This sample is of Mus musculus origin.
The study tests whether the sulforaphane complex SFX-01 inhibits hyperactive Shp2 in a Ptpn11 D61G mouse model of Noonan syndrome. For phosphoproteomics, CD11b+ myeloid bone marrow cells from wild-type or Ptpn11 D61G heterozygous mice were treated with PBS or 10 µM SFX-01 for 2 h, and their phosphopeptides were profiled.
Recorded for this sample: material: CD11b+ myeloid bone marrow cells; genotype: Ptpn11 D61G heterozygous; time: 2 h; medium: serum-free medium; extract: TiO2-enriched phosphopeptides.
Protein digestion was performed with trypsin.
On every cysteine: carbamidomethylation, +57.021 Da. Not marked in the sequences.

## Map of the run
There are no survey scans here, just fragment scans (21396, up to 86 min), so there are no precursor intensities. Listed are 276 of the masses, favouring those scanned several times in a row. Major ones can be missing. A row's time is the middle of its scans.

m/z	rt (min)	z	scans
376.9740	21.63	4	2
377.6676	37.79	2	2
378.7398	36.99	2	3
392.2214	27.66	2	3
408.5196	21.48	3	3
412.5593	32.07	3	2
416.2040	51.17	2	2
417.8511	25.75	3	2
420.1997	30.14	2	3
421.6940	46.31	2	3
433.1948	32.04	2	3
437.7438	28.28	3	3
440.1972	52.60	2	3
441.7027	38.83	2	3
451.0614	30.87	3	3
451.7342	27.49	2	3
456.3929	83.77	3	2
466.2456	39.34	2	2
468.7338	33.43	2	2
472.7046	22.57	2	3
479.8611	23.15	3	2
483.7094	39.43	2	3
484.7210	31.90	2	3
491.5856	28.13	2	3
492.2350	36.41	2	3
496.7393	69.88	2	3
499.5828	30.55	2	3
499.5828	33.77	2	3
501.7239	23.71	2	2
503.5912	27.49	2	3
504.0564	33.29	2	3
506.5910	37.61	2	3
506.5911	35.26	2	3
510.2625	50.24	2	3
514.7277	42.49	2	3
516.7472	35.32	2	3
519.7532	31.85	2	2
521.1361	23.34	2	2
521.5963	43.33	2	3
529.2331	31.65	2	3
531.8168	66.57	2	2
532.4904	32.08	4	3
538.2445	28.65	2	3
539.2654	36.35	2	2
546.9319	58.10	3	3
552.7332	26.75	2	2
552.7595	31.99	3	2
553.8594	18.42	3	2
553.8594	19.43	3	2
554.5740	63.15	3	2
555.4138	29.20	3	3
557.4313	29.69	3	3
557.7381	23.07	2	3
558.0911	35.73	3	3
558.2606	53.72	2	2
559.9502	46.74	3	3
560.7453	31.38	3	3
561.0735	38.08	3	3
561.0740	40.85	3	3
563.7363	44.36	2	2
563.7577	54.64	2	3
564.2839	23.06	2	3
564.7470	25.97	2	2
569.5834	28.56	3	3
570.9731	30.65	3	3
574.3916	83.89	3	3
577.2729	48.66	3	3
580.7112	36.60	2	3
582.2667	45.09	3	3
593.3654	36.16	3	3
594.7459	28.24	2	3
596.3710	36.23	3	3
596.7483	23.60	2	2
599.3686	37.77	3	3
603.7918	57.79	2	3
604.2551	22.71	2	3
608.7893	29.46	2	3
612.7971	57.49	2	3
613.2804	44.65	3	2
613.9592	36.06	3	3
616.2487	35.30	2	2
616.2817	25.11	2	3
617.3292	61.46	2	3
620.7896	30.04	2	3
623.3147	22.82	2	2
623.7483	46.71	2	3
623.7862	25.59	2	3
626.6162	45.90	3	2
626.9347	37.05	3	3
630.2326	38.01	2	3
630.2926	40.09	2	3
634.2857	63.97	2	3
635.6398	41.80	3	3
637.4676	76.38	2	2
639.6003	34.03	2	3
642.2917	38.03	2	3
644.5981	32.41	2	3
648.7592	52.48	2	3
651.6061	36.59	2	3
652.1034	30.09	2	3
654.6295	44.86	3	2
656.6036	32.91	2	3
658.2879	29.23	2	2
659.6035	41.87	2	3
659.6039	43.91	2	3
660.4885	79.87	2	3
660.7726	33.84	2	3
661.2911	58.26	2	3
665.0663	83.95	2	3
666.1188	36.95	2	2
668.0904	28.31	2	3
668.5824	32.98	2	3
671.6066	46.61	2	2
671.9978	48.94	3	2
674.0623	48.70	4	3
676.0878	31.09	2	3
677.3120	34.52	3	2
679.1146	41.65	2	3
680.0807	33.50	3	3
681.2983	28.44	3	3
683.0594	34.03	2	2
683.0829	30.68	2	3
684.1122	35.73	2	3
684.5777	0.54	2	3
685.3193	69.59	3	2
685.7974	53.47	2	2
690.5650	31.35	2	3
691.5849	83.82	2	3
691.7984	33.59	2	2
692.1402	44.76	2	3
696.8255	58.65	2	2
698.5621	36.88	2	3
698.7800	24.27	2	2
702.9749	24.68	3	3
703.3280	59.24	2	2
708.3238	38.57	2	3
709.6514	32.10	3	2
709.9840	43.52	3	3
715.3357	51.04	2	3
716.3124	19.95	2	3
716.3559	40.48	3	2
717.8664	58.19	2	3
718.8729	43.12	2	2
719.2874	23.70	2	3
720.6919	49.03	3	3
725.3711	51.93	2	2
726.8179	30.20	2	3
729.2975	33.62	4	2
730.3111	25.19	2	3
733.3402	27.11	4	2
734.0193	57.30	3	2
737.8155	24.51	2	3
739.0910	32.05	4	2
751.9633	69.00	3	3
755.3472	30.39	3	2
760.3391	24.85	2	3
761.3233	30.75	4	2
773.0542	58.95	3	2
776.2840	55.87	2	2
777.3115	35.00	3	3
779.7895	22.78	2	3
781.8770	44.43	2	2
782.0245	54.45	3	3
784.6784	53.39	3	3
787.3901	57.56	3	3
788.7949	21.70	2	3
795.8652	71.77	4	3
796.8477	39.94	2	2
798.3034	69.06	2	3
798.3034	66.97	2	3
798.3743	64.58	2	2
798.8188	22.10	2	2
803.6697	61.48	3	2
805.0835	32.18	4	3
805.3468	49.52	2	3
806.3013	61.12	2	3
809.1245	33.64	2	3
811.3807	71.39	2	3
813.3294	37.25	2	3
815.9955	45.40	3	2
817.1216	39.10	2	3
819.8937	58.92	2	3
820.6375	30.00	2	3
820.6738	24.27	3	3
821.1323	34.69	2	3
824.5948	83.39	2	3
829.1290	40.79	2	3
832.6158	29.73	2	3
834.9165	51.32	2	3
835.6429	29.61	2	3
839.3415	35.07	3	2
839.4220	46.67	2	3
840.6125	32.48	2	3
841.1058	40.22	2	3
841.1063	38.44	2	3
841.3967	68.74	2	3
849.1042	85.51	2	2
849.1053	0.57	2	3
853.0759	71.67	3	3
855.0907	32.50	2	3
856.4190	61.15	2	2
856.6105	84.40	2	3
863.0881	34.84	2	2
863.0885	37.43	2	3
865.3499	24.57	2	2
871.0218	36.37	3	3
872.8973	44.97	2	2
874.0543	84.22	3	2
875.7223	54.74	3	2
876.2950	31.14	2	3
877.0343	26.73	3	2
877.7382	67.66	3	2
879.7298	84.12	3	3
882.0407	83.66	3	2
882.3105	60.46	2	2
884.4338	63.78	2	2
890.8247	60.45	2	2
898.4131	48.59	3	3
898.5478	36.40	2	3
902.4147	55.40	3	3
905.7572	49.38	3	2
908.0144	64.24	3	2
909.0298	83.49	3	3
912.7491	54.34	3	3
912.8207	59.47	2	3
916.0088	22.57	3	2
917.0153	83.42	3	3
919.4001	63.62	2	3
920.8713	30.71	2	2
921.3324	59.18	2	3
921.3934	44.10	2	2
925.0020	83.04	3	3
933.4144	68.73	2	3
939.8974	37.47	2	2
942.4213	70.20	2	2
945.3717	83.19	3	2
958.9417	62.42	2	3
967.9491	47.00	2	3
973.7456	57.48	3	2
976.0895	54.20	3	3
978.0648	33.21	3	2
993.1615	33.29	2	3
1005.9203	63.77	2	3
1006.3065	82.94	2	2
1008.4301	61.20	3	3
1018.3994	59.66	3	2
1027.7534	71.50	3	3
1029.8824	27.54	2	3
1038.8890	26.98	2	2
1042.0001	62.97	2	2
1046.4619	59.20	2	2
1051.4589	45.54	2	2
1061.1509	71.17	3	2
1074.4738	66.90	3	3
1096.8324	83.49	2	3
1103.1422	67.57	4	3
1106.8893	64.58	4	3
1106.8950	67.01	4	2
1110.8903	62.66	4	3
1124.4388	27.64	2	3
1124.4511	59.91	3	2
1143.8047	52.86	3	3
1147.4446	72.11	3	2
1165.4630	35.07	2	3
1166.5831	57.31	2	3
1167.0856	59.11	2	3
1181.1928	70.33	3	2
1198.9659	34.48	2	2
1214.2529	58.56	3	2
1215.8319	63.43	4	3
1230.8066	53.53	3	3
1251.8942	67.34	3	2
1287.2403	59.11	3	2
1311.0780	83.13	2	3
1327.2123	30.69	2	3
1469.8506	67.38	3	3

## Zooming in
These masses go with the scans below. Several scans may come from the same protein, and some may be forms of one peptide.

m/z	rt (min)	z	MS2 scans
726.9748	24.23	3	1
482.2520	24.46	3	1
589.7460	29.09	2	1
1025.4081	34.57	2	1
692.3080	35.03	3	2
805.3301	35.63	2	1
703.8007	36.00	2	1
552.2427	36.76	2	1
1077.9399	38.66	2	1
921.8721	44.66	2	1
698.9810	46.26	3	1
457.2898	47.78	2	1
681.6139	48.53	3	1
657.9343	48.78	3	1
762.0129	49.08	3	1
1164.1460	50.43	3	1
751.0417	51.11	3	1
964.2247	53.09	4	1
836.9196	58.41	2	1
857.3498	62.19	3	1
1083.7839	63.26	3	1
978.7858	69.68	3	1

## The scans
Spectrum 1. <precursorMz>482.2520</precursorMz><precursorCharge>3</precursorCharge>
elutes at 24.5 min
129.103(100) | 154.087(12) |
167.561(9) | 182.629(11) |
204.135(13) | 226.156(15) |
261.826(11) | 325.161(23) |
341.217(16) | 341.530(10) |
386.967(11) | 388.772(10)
Interpretation: KKVAEYS(ph)ILEGK - 40%; or KKVAEY(ph)SILEGK - 20%
From: Centrosomal protein of 120 kDa (Cep120, Q7TSG1), if the peptide is right
Marked peaks (top candidate):
b2(2+): 129.103
y2: 204.135

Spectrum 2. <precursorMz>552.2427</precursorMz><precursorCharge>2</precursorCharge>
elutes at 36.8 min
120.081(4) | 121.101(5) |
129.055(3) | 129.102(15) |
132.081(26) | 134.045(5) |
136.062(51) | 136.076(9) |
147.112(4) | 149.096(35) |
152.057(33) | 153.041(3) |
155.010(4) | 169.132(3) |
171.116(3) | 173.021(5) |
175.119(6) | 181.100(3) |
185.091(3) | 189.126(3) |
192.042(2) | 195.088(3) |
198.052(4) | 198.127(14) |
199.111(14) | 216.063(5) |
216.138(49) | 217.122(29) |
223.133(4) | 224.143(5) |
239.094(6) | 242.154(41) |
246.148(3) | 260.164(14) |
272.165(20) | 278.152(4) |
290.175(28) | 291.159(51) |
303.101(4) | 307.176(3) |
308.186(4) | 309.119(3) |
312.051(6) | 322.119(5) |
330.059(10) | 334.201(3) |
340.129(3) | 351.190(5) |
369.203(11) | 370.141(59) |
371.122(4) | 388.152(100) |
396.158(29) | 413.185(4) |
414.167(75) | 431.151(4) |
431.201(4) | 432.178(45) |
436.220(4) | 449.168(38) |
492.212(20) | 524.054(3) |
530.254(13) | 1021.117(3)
Interpretation: no reliable match

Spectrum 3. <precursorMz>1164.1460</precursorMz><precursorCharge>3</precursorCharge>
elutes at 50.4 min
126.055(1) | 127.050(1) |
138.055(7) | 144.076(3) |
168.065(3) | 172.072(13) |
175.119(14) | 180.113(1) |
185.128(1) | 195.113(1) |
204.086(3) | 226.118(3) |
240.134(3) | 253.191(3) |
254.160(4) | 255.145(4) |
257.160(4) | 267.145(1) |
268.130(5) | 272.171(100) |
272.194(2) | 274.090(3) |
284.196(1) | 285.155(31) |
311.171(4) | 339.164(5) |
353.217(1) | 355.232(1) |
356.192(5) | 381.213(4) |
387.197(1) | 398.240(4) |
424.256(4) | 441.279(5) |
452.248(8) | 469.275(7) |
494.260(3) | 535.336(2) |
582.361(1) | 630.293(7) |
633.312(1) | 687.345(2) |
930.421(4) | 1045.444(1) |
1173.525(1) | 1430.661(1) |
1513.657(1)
Interpretation: no confident match

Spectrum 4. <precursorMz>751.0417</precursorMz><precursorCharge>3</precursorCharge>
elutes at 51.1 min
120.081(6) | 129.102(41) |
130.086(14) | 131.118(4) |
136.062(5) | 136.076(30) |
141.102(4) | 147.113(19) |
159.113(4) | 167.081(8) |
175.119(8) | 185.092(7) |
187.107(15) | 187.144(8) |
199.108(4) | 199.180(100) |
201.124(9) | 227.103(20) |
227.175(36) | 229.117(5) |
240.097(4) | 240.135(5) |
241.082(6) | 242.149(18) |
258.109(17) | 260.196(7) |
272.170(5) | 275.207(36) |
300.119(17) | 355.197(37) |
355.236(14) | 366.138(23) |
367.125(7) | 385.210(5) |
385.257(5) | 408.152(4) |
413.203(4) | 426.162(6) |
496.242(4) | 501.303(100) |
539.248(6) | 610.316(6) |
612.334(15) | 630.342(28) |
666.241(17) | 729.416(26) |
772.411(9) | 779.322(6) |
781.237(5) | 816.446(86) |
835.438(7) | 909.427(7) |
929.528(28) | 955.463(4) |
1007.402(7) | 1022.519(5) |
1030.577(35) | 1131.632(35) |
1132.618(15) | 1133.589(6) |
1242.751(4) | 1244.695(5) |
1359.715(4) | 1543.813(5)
Interpretation: LLQEGS(ph)PSDITTLSVEPEKK - 99%
From: Nuclear receptor coactivator 1 (Ncoa1, P70365)
Marked peaks:
a2: 199.180
y4: 501.303
y7: 816.446
y1-H2O: 129.102
int PEK: 355.197
b2: 227.175
y2: 275.207
y9: 1030.577
y10: 1131.632
y8: 929.528
y5: 630.342
y6: 729.416
int EP: 227.103
y1: 147.113
y4-H2O(2+): 242.149
int QE: 258.109
int PSD: 300.119
y5-H2O: 612.334
int SV: 187.107
y1-NH3: 130.086
b3: 355.236
int LS: 201.124
y14(2+): 772.411
int PS-H2O: 167.081
b9-H3PO4: 909.427
y16-H3PO4(2+): 835.438
b9: 1007.402
int PS: 185.092
b6-H3PO4: 610.316
y14: 1543.813
y11: 1244.695
int DI: 229.117
b10-H3PO4: 1022.519
int SV-CO: 159.113
int QE-H2O: 240.097
int EP-CO: 199.108
int PSDI: 413.203
y12: 1359.715

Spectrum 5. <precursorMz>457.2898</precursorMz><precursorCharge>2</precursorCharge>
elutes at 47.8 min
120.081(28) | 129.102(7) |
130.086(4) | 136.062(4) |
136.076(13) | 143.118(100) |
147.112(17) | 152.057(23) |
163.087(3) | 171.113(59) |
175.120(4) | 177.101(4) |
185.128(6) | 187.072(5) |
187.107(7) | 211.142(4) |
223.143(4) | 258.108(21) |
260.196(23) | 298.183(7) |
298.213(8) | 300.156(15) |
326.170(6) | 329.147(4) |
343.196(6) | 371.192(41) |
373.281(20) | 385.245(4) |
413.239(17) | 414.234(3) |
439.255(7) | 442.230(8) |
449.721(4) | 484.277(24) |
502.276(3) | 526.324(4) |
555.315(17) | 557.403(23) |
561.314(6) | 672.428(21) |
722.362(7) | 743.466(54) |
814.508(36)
Interpretation: VAAEILGIK - 95%
From: Ras-related protein Rab-28 (Rab28, Q99KL7)
Marked peaks:
a2: 143.118
b2: 171.113
y7: 743.466
b4: 371.192
y8: 814.508
b5: 484.277
y2: 260.196
y6: 672.428
y1: 147.112
int EILG: 413.239
y1-H2O: 129.102
a4: 343.196
y1-NH3: 130.086

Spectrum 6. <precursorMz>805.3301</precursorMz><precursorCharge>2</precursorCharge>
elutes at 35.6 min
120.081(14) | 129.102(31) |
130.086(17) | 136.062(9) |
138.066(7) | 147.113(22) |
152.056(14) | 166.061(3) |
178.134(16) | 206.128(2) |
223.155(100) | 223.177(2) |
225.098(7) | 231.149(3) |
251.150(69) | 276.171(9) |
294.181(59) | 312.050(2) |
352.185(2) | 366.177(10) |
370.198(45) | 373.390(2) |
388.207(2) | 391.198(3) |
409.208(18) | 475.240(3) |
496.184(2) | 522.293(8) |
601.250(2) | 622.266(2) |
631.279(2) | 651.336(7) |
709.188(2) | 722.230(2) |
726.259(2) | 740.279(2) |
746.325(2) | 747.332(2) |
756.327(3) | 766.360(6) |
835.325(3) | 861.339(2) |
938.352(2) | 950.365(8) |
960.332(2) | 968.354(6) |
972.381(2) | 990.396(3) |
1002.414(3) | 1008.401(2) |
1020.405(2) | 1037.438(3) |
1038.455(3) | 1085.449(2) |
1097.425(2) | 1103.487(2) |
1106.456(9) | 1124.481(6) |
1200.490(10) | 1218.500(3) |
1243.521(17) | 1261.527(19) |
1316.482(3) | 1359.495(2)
Interpretation: HIHSS(ph)SDDEIDFK - 60%; or HIHSSS(ph)DDEIDFK - 35%
From: Protein phosphatase 6, regulatory subunit 3 (Ppp6r3, G5E8R4)
Marked peaks (top candidate):
a2: 223.155
b2: 251.150
y2: 294.181
b3-H2O: 370.198
y1-H2O: 129.102
y1: 147.113
y11-H3PO4: 1261.527
y3: 409.208
y1-NH3: 130.086
Imm-F: 120.081
y2-H2O: 276.171
y4: 522.293
int HS: 225.098
y5: 651.336
y10-H3PO4: 1124.481
y6: 766.360
y9-H3PO4: 1037.438
b11: 1316.482
b11-H3PO4: 1218.500
b9-H3PO4: 990.396
y3-H2O: 391.198
b4: 475.240
b3: 388.207
y11: 1359.495
b10-H3PO4: 1103.487
b7-H3PO4: 746.325
b8-H3PO4: 861.339

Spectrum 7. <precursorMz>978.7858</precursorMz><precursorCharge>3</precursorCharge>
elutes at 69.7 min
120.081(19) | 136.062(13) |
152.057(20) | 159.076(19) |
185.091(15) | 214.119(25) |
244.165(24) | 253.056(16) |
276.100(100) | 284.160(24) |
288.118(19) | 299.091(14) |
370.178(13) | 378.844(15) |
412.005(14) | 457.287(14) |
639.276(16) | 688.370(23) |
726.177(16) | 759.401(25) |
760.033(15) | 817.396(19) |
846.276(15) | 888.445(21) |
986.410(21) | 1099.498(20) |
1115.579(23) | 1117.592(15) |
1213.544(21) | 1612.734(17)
Interpretation: TGESLTVESTDLNDSAVNIEAFVES(ph)PK via the M+2 peak - 90%
From: MKIAA3013 protein (Scaf11, Q6ZPE9)
Marked peaks:
y7-H3PO4: 759.401
int VN: 214.119
y2: 244.165
y6-H3PO4: 688.370
y10-H3PO4: 1115.579
y10: 1213.544
y8-H3PO4: 888.445
y8: 986.410
y9: 1099.498
b3: 288.118
b8: 817.396
b2: 159.076
Imm-F: 120.081
y5: 639.276

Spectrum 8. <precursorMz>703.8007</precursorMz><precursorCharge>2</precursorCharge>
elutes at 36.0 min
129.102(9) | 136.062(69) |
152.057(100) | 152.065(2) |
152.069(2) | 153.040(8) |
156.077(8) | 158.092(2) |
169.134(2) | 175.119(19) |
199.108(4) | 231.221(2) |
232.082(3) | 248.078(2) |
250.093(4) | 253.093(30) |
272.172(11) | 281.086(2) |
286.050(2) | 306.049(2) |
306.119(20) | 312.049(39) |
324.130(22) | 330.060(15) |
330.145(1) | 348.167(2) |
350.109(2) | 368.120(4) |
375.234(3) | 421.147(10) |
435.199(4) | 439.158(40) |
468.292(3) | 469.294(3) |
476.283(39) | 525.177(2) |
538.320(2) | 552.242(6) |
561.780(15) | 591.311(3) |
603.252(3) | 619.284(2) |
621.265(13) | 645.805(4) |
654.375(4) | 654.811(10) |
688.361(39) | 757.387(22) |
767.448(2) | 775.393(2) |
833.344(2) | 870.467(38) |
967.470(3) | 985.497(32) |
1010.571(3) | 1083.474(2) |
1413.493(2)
Interpretation: ADHDIS(ph)PDTSLR - 99%
From: MKIAA3013 protein (Scaf11, Q6ZPE9)
Marked peaks:
b4: 439.158
y6: 688.361
y4: 476.283
y8-H3PO4: 870.467
y9-H3PO4: 985.497
int DH: 253.093
b3: 324.130
y7-H3PO4: 757.387
b3-H2O: 306.119
y1: 175.119
y10-H3PO4(2+): 561.780
b6-H3PO4: 621.265
precursor-H3PO4(2+): 654.811
b4-H2O: 421.147
b5: 552.242
int DHD: 368.120
y3: 375.234
y5: 591.311
y9: 1083.474
b8-H3PO4: 833.344
y1-NH3: 158.092

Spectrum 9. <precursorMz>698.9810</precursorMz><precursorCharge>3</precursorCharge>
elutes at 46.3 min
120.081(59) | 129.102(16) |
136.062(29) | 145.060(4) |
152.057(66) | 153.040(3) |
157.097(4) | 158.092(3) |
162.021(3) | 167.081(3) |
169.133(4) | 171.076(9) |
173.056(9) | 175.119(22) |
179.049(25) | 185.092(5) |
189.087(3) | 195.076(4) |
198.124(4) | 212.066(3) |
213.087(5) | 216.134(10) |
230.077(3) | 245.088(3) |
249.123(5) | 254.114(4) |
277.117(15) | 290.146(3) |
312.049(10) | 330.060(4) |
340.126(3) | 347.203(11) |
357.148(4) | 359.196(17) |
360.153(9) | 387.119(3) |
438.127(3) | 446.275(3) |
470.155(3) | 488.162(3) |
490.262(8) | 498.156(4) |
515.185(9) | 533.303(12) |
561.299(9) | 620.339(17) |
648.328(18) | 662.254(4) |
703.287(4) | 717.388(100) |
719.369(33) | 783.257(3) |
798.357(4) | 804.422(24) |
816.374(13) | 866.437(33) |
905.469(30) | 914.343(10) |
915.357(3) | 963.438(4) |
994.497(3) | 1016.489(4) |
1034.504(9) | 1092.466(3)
Interpretation: SKS(ph)DSDTLFETSPSSVATR - 55%; or SKSDS(ph)DTLFETSPSSVATR - 30%; or S(ph)KSDSDTLFETSPSSVATR - 10%; or SKSDSDT(ph)LFETSPSSVATR - 5%
From: DNA (cytosine-5)-methyltransferase (Dnmt1, Q3UHZ3)
Marked peaks (top candidate):
y7: 717.388
Imm-F: 120.081
y9: 905.469
y8: 804.422
y1: 175.119
y6: 620.339
y7(2+): 359.196
int FE: 277.117
b8-H3PO4: 816.374
y5: 533.303
y3: 347.203
b8: 914.343
b2: 216.134
y10: 1034.504
int TS-H2O: 171.076
int SP: 185.092
int FE-CO: 249.123
b9-H3PO4: 963.438
int SP-CO: 157.097
b7-H3PO4: 703.287
b4: 498.156
y10-H2O: 1016.489
b2-H2O: 198.124
y4: 446.275
b7-H2O: 783.257
int TS: 189.087
y1-NH3: 158.092
int SP-H2O: 167.081
b10-H3PO4: 1092.466

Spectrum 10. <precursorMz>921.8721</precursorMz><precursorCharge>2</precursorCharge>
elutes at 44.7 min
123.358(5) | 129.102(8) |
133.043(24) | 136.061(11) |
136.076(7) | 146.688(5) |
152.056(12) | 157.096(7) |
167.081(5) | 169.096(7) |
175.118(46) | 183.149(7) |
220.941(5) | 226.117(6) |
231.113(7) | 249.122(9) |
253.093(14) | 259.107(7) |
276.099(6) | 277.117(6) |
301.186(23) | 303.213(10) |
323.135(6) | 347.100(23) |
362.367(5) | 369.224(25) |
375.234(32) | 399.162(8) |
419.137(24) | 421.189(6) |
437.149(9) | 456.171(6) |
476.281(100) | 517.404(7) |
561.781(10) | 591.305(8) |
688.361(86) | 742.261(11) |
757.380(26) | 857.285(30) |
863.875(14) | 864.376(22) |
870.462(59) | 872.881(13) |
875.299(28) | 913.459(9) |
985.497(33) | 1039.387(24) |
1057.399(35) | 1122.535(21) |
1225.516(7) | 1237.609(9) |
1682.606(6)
Against scan 8, the neutral mass is about 436.14 Da heavier. Shared peaks include that scan's y1, y3, y4, y5 and y6. Shifted by that mass: that scan's b4 to 875.299 (b7 here).
Interpretation: EFCADHDIS(ph)PDTSLR - 99%
From: MKIAA3013 protein (Scaf11, Q6ZPE9)
Marked peaks:
y4: 476.281
y6: 688.361
y8-H3PO4: 870.462
y1: 175.118
b9-H3PO4: 1057.399
y9-H3PO4: 985.497
y3: 375.234
b7-H2O: 857.285
b7: 875.299
y7-H3PO4: 757.380
Imm-C(cam): 133.043
b3-H2O: 419.137
int CAD: 347.100
y10-H3PO4: 1122.535
int DH: 253.093
precursor-H3PO4(2+): 872.881
b6-H2O: 742.261
y10-H3PO4(2+): 561.781
a2: 249.122
b3: 437.149
y5: 591.305
b2-H2O: 259.107
b2: 277.117

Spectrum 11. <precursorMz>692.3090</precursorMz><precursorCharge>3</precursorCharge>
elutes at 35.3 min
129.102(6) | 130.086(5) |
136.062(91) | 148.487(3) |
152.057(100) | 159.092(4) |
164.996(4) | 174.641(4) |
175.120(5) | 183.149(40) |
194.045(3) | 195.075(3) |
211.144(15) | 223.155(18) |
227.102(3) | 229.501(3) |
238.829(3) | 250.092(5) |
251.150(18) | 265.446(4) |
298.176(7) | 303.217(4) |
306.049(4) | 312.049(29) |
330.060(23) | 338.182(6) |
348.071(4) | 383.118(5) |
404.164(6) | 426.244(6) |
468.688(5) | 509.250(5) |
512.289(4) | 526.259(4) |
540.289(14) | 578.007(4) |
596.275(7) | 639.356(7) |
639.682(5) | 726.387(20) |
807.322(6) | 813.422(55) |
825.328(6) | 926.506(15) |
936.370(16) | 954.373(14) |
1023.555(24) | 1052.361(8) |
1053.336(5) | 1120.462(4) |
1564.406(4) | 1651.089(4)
Interpretation: HLSSTS(ph)DDEPLSSVNHAAK - 80%; or HLSS(ph)TSDDEPLSSVNHAAK - 10%
From: Cap-specific mRNA (nucleoside-2'-O-)-methyltransferase 1 (Cmtr1, Q9DBC3)
Marked peaks (top candidate):
y8: 813.422
y10: 1023.555
y7: 726.387
a2: 223.155
b2: 251.150
y9: 926.506
b9-H3PO4: 954.373
y5: 540.289
b9: 1052.361
y6: 639.356
int PLS: 298.176
y1-H2O: 129.102
b15(2+): 825.328
b3: 338.182
y4: 426.244
y1-NH3: 130.086
b5: 526.259
y10(2+): 512.289

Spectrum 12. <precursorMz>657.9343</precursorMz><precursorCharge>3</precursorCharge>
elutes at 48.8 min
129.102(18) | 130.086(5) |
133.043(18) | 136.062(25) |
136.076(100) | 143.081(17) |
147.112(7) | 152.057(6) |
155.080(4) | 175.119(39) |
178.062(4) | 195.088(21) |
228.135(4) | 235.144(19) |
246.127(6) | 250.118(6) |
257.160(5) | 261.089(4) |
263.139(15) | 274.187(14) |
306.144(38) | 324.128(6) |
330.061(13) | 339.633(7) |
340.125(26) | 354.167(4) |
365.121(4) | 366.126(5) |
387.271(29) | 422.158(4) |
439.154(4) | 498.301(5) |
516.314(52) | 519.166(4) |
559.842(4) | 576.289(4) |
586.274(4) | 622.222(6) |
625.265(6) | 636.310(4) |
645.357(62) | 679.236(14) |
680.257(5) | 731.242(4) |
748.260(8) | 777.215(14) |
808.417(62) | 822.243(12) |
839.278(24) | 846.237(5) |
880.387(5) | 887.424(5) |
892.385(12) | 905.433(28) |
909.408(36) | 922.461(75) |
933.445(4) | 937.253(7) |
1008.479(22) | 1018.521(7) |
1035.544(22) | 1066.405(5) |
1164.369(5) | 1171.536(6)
Interpretation: GHEDS(ph)NGCINYEELVR - 99%
From: Isoform Smooth muscle of Myosin light polypeptide 6 (Myl6, Q60605-2) (or a close relative)
Marked peaks:
Imm-Y: 136.076
y7: 922.461
y6: 808.417
y5: 645.357
y4: 516.314
y1: 175.119
y3: 387.271
y7-NH3: 905.433
b7-H3PO4(2+): 340.125
b8-H3PO4: 839.278
y8: 1035.544
b2: 195.088
Imm-C(cam): 133.043
b7: 777.215
b7-H3PO4: 679.236
y2: 274.187
b8: 937.253
y8-NH3: 1018.521
b6-H3PO4: 622.222
b3: 324.128
y2-NH3: 257.160
b10-H3PO4: 1066.405
y4-H2O: 498.301
b10: 1164.369
int YEE: 422.158
int IN: 228.135
b4: 439.154

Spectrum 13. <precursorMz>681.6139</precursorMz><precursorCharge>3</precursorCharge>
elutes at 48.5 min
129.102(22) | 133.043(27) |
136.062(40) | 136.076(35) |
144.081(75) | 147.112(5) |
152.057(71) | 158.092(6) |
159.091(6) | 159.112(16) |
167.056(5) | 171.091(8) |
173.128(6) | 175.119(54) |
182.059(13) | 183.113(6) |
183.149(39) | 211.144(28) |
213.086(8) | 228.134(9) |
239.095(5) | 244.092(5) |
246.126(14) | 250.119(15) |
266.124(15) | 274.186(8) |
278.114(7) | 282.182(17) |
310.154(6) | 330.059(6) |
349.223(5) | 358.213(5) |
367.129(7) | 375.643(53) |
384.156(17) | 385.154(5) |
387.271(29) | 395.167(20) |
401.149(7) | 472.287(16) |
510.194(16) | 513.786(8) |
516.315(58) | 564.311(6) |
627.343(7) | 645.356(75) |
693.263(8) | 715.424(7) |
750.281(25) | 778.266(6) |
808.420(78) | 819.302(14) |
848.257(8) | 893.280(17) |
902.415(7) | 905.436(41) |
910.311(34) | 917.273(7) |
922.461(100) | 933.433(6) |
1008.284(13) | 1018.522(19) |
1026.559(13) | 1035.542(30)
Relative to scan 12, the neutral mass is about 71.04 Da heavier. Recurring here: scan 12's y1, y2, y3, y4, y5, y6, y7 and y8. Moved by the same mass: scan 12's b2 to 266.124 (b3 here), b3 to 395.167 (b4 here), b4 to 510.194 (b5 here), b7 to 848.257 (b8 here), b8 to 1008.284 (b9 here).
Interpretation: AGHEDS(ph)NGCINYEELVR - 99%
From: Isoform Smooth muscle of Myosin light polypeptide 6 (Myl6, Q60605-2) (or a close relative)
Marked peaks:
y7: 922.461
y6: 808.420
y5: 645.356
y4: 516.315
y1: 175.119
b8-H3PO4(2+): 375.643
y7-NH3: 905.436
Imm-Y: 136.076
b9-H3PO4: 910.311
y8: 1035.542
y3: 387.271
Imm-C(cam): 133.043
b8-H3PO4: 750.281
b4: 395.167
y8-NH3: 1018.522
b5: 510.194
int NY-CO: 250.119
b3: 266.124
b9: 1008.284
int IN: 228.134
b8: 848.257
y2: 274.186
b7-H3PO4: 693.263
y5-H2O: 627.343
int NY: 278.114
y1-NH3: 158.092

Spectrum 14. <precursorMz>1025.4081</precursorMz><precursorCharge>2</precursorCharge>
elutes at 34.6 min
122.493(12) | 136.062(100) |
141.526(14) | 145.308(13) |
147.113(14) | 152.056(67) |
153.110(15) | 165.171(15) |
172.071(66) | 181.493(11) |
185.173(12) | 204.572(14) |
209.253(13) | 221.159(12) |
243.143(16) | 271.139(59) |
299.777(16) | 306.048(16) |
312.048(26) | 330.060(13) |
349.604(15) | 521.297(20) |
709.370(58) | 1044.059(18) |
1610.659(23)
Interpretation: GNVAGDTEDEDS(ph)ASTSSSLK - 60%; or GNVAGDT(ph)EDEDSASTSSSLK - 25%
From: Bromodomain adjacent to zinc finger domain protein 2B (Baz2b, A2AUY4)
Marked peaks (top candidate):
b2: 172.071
b3: 271.139
y7: 709.370
y16-H3PO4: 1610.659
y5: 521.297
a3: 243.143
y1: 147.113

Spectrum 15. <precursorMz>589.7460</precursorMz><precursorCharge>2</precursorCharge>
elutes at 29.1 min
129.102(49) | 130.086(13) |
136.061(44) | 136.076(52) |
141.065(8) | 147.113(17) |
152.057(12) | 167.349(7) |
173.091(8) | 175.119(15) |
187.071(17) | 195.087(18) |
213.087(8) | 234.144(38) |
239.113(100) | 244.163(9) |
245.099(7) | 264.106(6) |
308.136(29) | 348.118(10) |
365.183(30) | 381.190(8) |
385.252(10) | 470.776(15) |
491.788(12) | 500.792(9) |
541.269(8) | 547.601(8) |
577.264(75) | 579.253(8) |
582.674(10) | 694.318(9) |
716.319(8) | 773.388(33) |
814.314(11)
Interpretation: THS(ph)PVPDMSK - 90%
From: Zinc finger CCHC domain-containing protein 8 (Zcchc8, Q9CYA6)
Marked peaks:
b2: 239.113
y5: 577.264
y1-H2O: 129.102
y2: 234.144
y7: 773.388
y3: 365.183
b3-H3PO4: 308.136
y1: 147.113
y1-NH3: 130.086
b7: 814.314
int PD: 213.087

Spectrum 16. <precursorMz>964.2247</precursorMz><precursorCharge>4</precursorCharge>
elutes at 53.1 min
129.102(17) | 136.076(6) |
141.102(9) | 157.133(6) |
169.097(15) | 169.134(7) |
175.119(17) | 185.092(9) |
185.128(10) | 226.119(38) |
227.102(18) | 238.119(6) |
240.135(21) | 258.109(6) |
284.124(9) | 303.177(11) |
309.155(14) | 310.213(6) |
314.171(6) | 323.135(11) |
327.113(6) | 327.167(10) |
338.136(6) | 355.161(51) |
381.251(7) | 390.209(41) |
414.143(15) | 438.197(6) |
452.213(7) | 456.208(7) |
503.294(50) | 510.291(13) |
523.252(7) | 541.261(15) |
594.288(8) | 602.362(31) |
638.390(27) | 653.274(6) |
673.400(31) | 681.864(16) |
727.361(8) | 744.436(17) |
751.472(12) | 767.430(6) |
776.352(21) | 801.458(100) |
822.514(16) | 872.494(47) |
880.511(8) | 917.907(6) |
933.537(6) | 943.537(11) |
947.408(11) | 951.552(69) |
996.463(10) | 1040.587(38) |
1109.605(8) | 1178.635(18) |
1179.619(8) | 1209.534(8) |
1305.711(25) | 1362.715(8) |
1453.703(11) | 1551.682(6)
Interpretation: ALEKPVLAEPQEPAASVDTAGPEPSCS(ph)PAAGAAVLSQR via the M+2 peak - 85%; or ALEKPVLAEPQEPAASVDTAGPEPS(ph)CSPAAGAAVLSQR via the M+2 peak - 5%
From: Zinc finger CCHC domain-containing protein 8 (Zcchc8, Q9CYA6)
Marked peaks (top candidate):
y8: 801.458
b9: 951.552
int EPQ: 355.161
y4: 503.294
y9: 872.494
y3: 390.209
int PQ: 226.119
y11: 1040.587
y5: 602.362
y6: 673.400
b6: 638.390
b12: 1305.711
int PAA: 240.135
y15(2+): 776.352
int EP: 227.102
y7: 744.436
y1: 175.119
b8: 822.514
int PAASVD: 541.261
int PA: 169.097
int PVLAE: 510.291
b7: 751.472
y2: 303.177
y10: 943.537
int PAAS: 327.167
b2: 185.128
int PS: 185.092
int GPE: 284.124
int PA-CO: 141.102
int PQEPAA: 594.288
y15-H3PO4(2+): 727.361
y12-H3PO4: 1109.605
int PQEPA: 523.252
int PVLA: 381.251
int PQEP: 452.213
a2: 157.133
int QE: 258.109
int PVL: 310.213
b9-H2O: 933.537
b3: 314.171
y18(2+): 917.907

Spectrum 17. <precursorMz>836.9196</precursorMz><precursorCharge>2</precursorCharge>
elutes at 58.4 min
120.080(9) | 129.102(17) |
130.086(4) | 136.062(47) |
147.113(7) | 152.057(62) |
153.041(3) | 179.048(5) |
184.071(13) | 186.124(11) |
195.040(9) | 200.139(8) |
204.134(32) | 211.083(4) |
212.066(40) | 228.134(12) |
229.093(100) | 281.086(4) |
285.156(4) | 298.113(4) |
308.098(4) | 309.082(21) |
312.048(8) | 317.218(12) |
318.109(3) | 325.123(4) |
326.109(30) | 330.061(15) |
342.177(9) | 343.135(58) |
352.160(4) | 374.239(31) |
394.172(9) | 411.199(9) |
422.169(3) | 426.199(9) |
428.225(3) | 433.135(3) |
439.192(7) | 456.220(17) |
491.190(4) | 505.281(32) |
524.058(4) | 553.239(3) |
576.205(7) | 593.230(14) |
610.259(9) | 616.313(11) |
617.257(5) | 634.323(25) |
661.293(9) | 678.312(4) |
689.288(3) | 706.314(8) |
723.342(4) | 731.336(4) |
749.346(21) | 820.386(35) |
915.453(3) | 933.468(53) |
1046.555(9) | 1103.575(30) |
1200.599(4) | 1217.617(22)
Interpretation: NNNLNGILADEMGLGK - 99%
From: SWI/SNF-related matrix-associated actin-dependent regulator of chromatin subfamily A member 2 (Smarca2, Q6DIC0) (or a close relative)
Marked peaks:
b2: 229.093
b3: 343.135
y9: 933.468
b2-NH3: 212.066
y8: 820.386
y2: 204.134
y5: 505.281
y4: 374.239
b3-NH3: 326.109
y11: 1103.575
y6: 634.323
y12: 1217.617
y7: 749.346
y1-H2O: 129.102
b4: 456.220
y3: 317.218
int NL: 228.134
y6-H2O: 616.313
y2-H2O: 186.124
int NNL: 342.177
y10: 1046.555
b6-NH3: 610.259
int NL-CO: 200.139
y1: 147.113
b4-NH3: 439.192
b7-NH3: 723.342
b2-H2O: 211.083
b3-H2O: 325.123
y1-NH3: 130.086
int LNG: 285.156
y7-H2O: 731.336
y12-NH3: 1200.599
b5-NH3: 553.239
y9-H2O: 915.453
int DEMG: 433.135
a4: 428.225
int EMG: 318.109

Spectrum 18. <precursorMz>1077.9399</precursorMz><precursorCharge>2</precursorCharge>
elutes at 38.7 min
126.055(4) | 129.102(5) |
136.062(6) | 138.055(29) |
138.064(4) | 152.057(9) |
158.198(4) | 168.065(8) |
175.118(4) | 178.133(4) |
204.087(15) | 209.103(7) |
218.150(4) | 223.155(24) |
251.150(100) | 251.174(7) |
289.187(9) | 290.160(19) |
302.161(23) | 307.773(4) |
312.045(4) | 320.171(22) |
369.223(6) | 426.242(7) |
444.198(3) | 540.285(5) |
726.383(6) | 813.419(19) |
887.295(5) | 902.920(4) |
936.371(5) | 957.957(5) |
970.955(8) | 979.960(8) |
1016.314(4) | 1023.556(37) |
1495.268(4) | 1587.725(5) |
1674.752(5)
Interpretation: HLS(ph)STS(ph)DDEPLSSVNHAAK - 35%; or HLS(ph)S(ph)TSDDEPLSSVNHAAK - 25%; or HLSS(ph)TS(ph)DDEPLSSVNHAAK - 15%; or HLS(ph)ST(ph)SDDEPLSSVNHAAK - 10%
From: Cap-specific mRNA (nucleoside-2'-O-)-methyltransferase 1 (Cmtr1, Q9DBC3)
Marked peaks (top candidate):
b2: 251.150
y10: 1023.556
a2: 223.155
b3-H3PO4: 320.171
y8: 813.419
y3: 289.187
y4: 426.242
int HA: 209.103
y7: 726.383
y5: 540.285
y1-H2O: 129.102
y2: 218.150

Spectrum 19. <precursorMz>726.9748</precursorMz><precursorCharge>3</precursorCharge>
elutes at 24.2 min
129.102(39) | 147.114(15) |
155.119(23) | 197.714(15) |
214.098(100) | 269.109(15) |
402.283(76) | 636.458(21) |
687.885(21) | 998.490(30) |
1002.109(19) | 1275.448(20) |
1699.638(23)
Interpretation: KGNVAGDTEDEDSAS(ph)TSSSLK via the M+1 peak - 10%; or KGNVAGDTEDEDS(ph)ASTSSSLK via the M+1 peak - 10%; or KGNVAGDTEDEDSASTS(ph)SSLK via the M+1 peak - 10%; or KGNVAGDTEDEDSASTSS(ph)SLK via the M+1 peak - 10%
From: Bromodomain adjacent to zinc finger domain protein 2B (Baz2b, A2AUY4), if the peptide is right
Marked peaks (top candidate):
y1-H2O: 129.102
y1: 147.114

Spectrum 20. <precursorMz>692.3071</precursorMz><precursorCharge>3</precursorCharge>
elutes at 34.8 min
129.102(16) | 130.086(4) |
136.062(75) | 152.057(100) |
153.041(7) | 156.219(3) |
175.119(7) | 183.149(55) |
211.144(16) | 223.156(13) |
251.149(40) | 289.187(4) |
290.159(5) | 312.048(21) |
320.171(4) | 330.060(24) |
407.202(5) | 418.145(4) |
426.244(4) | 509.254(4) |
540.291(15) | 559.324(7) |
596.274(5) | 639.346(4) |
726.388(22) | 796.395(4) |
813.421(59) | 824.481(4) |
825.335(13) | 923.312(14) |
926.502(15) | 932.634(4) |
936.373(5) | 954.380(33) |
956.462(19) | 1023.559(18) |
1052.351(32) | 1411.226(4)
Interpretation: HLS(ph)STSDDEPLSSVNHAAK - 65%; or HLSS(ph)TSDDEPLSSVNHAAK - 15%; or HLSSTS(ph)DDEPLSSVNHAAK - 10%
From: Cap-specific mRNA (nucleoside-2'-O-)-methyltransferase 1 (Cmtr1, Q9DBC3)
Marked peaks (top candidate):
y8: 813.421
int PL-CO: 183.149
b2: 251.149
b9-H3PO4: 954.380
b9: 1052.351
y7: 726.388
y10: 1023.559
int PL: 211.144
y1-H2O: 129.102
y9: 926.502
y5: 540.291
b8: 923.312
b15(2+): 825.335
a2: 223.156
b4-H3PO4: 407.202
y8-NH3: 796.395
y1-NH3: 130.086
y4: 426.244
y3: 289.187
b3: 418.145
b3-H3PO4: 320.171

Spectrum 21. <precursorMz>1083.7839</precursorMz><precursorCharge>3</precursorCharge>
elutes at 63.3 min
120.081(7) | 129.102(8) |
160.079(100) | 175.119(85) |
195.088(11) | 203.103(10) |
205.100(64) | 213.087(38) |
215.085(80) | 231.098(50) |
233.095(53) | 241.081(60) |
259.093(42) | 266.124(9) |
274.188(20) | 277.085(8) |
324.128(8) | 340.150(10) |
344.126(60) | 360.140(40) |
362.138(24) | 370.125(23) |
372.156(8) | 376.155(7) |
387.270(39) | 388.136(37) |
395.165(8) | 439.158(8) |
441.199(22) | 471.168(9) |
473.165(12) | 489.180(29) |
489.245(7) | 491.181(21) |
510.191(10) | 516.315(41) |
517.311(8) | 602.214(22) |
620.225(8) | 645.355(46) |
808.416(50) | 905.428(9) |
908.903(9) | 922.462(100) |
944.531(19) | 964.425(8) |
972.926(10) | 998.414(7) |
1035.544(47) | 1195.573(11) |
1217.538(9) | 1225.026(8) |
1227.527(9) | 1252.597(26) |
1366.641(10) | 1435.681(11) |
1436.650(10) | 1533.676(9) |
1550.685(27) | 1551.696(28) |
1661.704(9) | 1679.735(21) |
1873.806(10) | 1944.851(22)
Against scan 13, the neutral mass is about 1206.51 Da heavier. The peaks in common include scan 13's y1, y2, y3, y4, y5, y6, y7 and y8.
Interpretation: MTEEEVEM(ox)LVAGHEDS(ph)NGCINYEELVR - 99%
From: Isoform Smooth muscle of Myosin light polypeptide 6 (Myl6, Q60605-2) (or a close relative)
Marked peaks:
y7: 922.462
y1: 175.119
b2-H2O: 215.085
a2: 205.100
int EE-H2O: 241.081
b3-H2O: 344.126
b2: 233.095
y6: 808.416
int TE: 231.098
y8: 1035.544
y5: 645.355
int EE: 259.093
y4: 516.315
int TEE: 360.140
y3: 387.270
int TE-H2O: 213.087
int EEE: 388.136
int TEEE: 489.180
y13-H3PO4 M+1: 1551.696
y13-H3PO4: 1550.685
y10: 1252.597
b3: 362.138
int EEE-H2O: 370.125
y17-H3PO4: 1944.851
b5-H2O: 602.214
y14-H3PO4: 1679.735
b4: 491.181
y2: 274.188
b4-H2O: 473.165
y9: 1195.573
int GH: 195.088
y17-H3PO4(2+): 972.926
y11: 1366.641
y16-H3PO4: 1873.806
int TE-CO: 203.103
y7-NH3: 905.428
int AGH: 266.124
y15-H3PO4(2+): 908.903
int EM(ox): 277.085
b5: 620.225
int GHE: 324.128
int AGHE: 395.165
int GHED: 439.158
int VEM(ox): 376.155

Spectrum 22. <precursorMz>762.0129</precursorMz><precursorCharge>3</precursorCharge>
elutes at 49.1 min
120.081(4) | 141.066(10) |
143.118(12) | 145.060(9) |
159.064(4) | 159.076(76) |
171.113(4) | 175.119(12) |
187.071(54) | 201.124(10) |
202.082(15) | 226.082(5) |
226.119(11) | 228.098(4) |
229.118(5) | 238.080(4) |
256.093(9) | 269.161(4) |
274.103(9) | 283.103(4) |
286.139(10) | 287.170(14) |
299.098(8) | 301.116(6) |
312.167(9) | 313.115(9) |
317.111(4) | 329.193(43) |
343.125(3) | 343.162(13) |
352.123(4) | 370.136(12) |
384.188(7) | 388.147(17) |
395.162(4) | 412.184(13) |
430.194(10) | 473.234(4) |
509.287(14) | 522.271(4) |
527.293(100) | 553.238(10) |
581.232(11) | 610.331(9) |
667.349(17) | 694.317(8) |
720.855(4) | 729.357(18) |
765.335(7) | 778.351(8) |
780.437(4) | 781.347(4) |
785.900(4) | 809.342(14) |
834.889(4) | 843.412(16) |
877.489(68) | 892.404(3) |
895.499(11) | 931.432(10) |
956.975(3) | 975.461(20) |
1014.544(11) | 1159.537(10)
Interpretation: DASGGIDLGEEQHPLGT(ph)PTPGR - 98%
From: Bromodomain adjacent to zinc finger domain protein 2B (Baz2b, A2AUY4)
Marked peaks:
y5: 527.293
a2: 159.076
y9-H3PO4: 877.489
b2: 187.071
y3: 329.193
y9: 975.461
precursor-H3PO4(3+): 729.357
y7-H3PO4: 667.349
b5: 388.147
y16-H3PO4(2+): 843.412
int SGG: 202.082
y5-H2O: 509.287
int GGID: 343.162
int GI-CO: 143.118
y1: 175.119
b5-H2O: 370.136
y10-H3PO4: 1014.544
int ID-CO: 201.124
int GID: 286.139
int SG: 145.060
b4-H2O: 313.115
y3-NH3: 312.167
b3: 274.103
y6-H3PO4: 610.331
b3-H2O: 256.093
y14(2+): 778.351
y7: 765.335
int ID: 229.118
y15-H3PO4(2+): 785.900
y15(2+): 834.889
int GI: 171.113
y8-H3PO4: 780.437
y19-H3PO4(2+): 956.975
y16(2+): 892.404

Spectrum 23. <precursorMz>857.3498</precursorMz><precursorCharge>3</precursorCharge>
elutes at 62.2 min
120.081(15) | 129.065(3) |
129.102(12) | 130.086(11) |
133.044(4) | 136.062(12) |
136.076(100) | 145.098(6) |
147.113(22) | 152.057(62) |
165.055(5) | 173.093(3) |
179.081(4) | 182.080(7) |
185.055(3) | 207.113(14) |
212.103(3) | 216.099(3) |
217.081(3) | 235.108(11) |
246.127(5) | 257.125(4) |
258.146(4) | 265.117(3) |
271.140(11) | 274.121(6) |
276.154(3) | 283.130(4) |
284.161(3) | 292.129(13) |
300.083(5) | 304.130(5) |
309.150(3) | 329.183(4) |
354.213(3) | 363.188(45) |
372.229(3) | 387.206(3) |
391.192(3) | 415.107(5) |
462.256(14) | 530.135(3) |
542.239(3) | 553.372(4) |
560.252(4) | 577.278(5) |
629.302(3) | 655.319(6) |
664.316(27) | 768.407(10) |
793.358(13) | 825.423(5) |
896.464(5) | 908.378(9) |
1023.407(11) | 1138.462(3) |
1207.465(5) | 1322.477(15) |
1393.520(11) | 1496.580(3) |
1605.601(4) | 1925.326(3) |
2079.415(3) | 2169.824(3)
Interpretation: ATGGLCLLGAYADS(ph)DDDESDVSEK via the M+2 peak - 99%
From: Formin-binding protein 4 (Fnbp4, Q6ZQ03)
Marked peaks:
Imm-Y: 136.076
y3: 363.188
y6: 664.316
y1: 147.113
y12-H3PO4: 1322.477
int AY-CO: 207.113
y4: 462.256
int GAY: 292.129
y7: 793.358
y1-H2O: 129.102
y9: 1023.407
y1-NH3: 130.086
int AY: 235.108
y13-H3PO4: 1393.520
b8-H2O: 768.407
y8: 908.378
int LC: 274.121
a2: 145.098
b7-H2O: 655.319
y11-H3PO4: 1207.465
y5: 577.278
b10-H2O: 896.464
b9-H2O: 825.423
int LC-CO: 246.127
b6: 560.252
y2-H2O: 258.146
int TGGL: 329.183
Imm-C(cam): 133.044
y2: 276.154
b6-H2O: 542.239
int LCL: 387.206
b2: 173.093
b3-H2O: 212.103
int TGG: 216.099
int ES: 217.081
int GA: 129.065

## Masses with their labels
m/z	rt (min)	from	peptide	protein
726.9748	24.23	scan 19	KGNVAGDTEDEDSAS(ph)TSSSLK via the M+1 peak (only a guess)	Baz2b, if the peptide is right
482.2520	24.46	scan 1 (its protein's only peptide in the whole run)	KKVAEYS(ph)ILEGK (only a guess)	Cep120, if the peptide is right (rests on one peptide)
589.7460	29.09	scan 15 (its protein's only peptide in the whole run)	THS(ph)PVPDMSK	Zcchc8 (rests on one peptide)
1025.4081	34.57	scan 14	GNVAGDTEDEDS(ph)ASTSSSLK (site uncertain)	Baz2b
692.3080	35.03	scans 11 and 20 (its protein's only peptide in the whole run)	HLSSTS(ph)DDEPLSSVNHAAK (site uncertain)	Cmtr1 (rests on one peptide)
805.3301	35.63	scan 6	HIHSS(ph)SDDEIDFK (site uncertain)	Ppp6r3
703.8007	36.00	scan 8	ADHDIS(ph)PDTSLR	Scaf11
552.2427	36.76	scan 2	no label	-
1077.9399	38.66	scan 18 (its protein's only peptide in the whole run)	HLS(ph)STS(ph)DDEPLSSVNHAAK (site uncertain)	Cmtr1 (rests on one peptide)
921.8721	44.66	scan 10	EFCADHDIS(ph)PDTSLR	Scaf11
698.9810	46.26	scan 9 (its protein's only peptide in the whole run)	SKS(ph)DSDTLFETSPSSVATR (site uncertain)	Dnmt1 (rests on one peptide)
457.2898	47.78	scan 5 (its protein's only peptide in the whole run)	VAAEILGIK	Rab28 (rests on one peptide)
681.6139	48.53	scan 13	AGHEDS(ph)NGCINYEELVR	Myl6 (or a close relative)
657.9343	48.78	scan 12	GHEDS(ph)NGCINYEELVR	Myl6 (or a close relative)
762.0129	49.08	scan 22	DASGGIDLGEEQHPLGT(ph)PTPGR	Baz2b
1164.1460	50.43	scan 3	no label	-
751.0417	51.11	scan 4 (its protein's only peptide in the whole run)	LLQEGS(ph)PSDITTLSVEPEKK	Ncoa1 (rests on one peptide)
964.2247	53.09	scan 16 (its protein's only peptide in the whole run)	ALEKPVLAEPQEPAASVDTAGPEPSCS(ph)PAAGAAVLSQR via the M+2 peak (site uncertain)	Zcchc8 (rests on one peptide)
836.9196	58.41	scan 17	NNNLNGILADEMGLGK	Smarca2 (or a close relative)
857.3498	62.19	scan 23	ATGGLCLLGAYADS(ph)DDDESDVSEK via the M+2 peak	Fnbp4
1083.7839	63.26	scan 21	MTEEEVEM(ox)LVAGHEDS(ph)NGCINYEELVR	Myl6 (or a close relative)
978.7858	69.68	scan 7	TGESLTVESTDLNDSAVNIEAFVES(ph)PK via the M+2 peak	Scaf11

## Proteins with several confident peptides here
- Scans 7, 8 and 10: 3 peptides of MKIAA3013 protein (Scaf11, Q6ZPE9). These scans cover residues 517-531 and 612-638 of its 1461 residues.
- Scans 12, 13 and 21: 3 peptides of Isoform Smooth muscle of Myosin light polypeptide 6 (Myl6, Q60605-2). These scans cover residues 120-146 of its 151 residues. Each could also come from a close relative.
- Scans 14 and 22: 2 peptides of Bromodomain adjacent to zinc finger domain protein 2B (Baz2b, A2AUY4). These scans cover residues 1184-1205 and 1963-1982 of its 2123 residues. Scan 19 may belong here too.
- Scans 15 and 16: 2 peptides of Zinc finger CCHC domain-containing protein 8 (Zcchc8, Q9CYA6). These scans cover residues 575-612 and 658-667 of its 709 residues.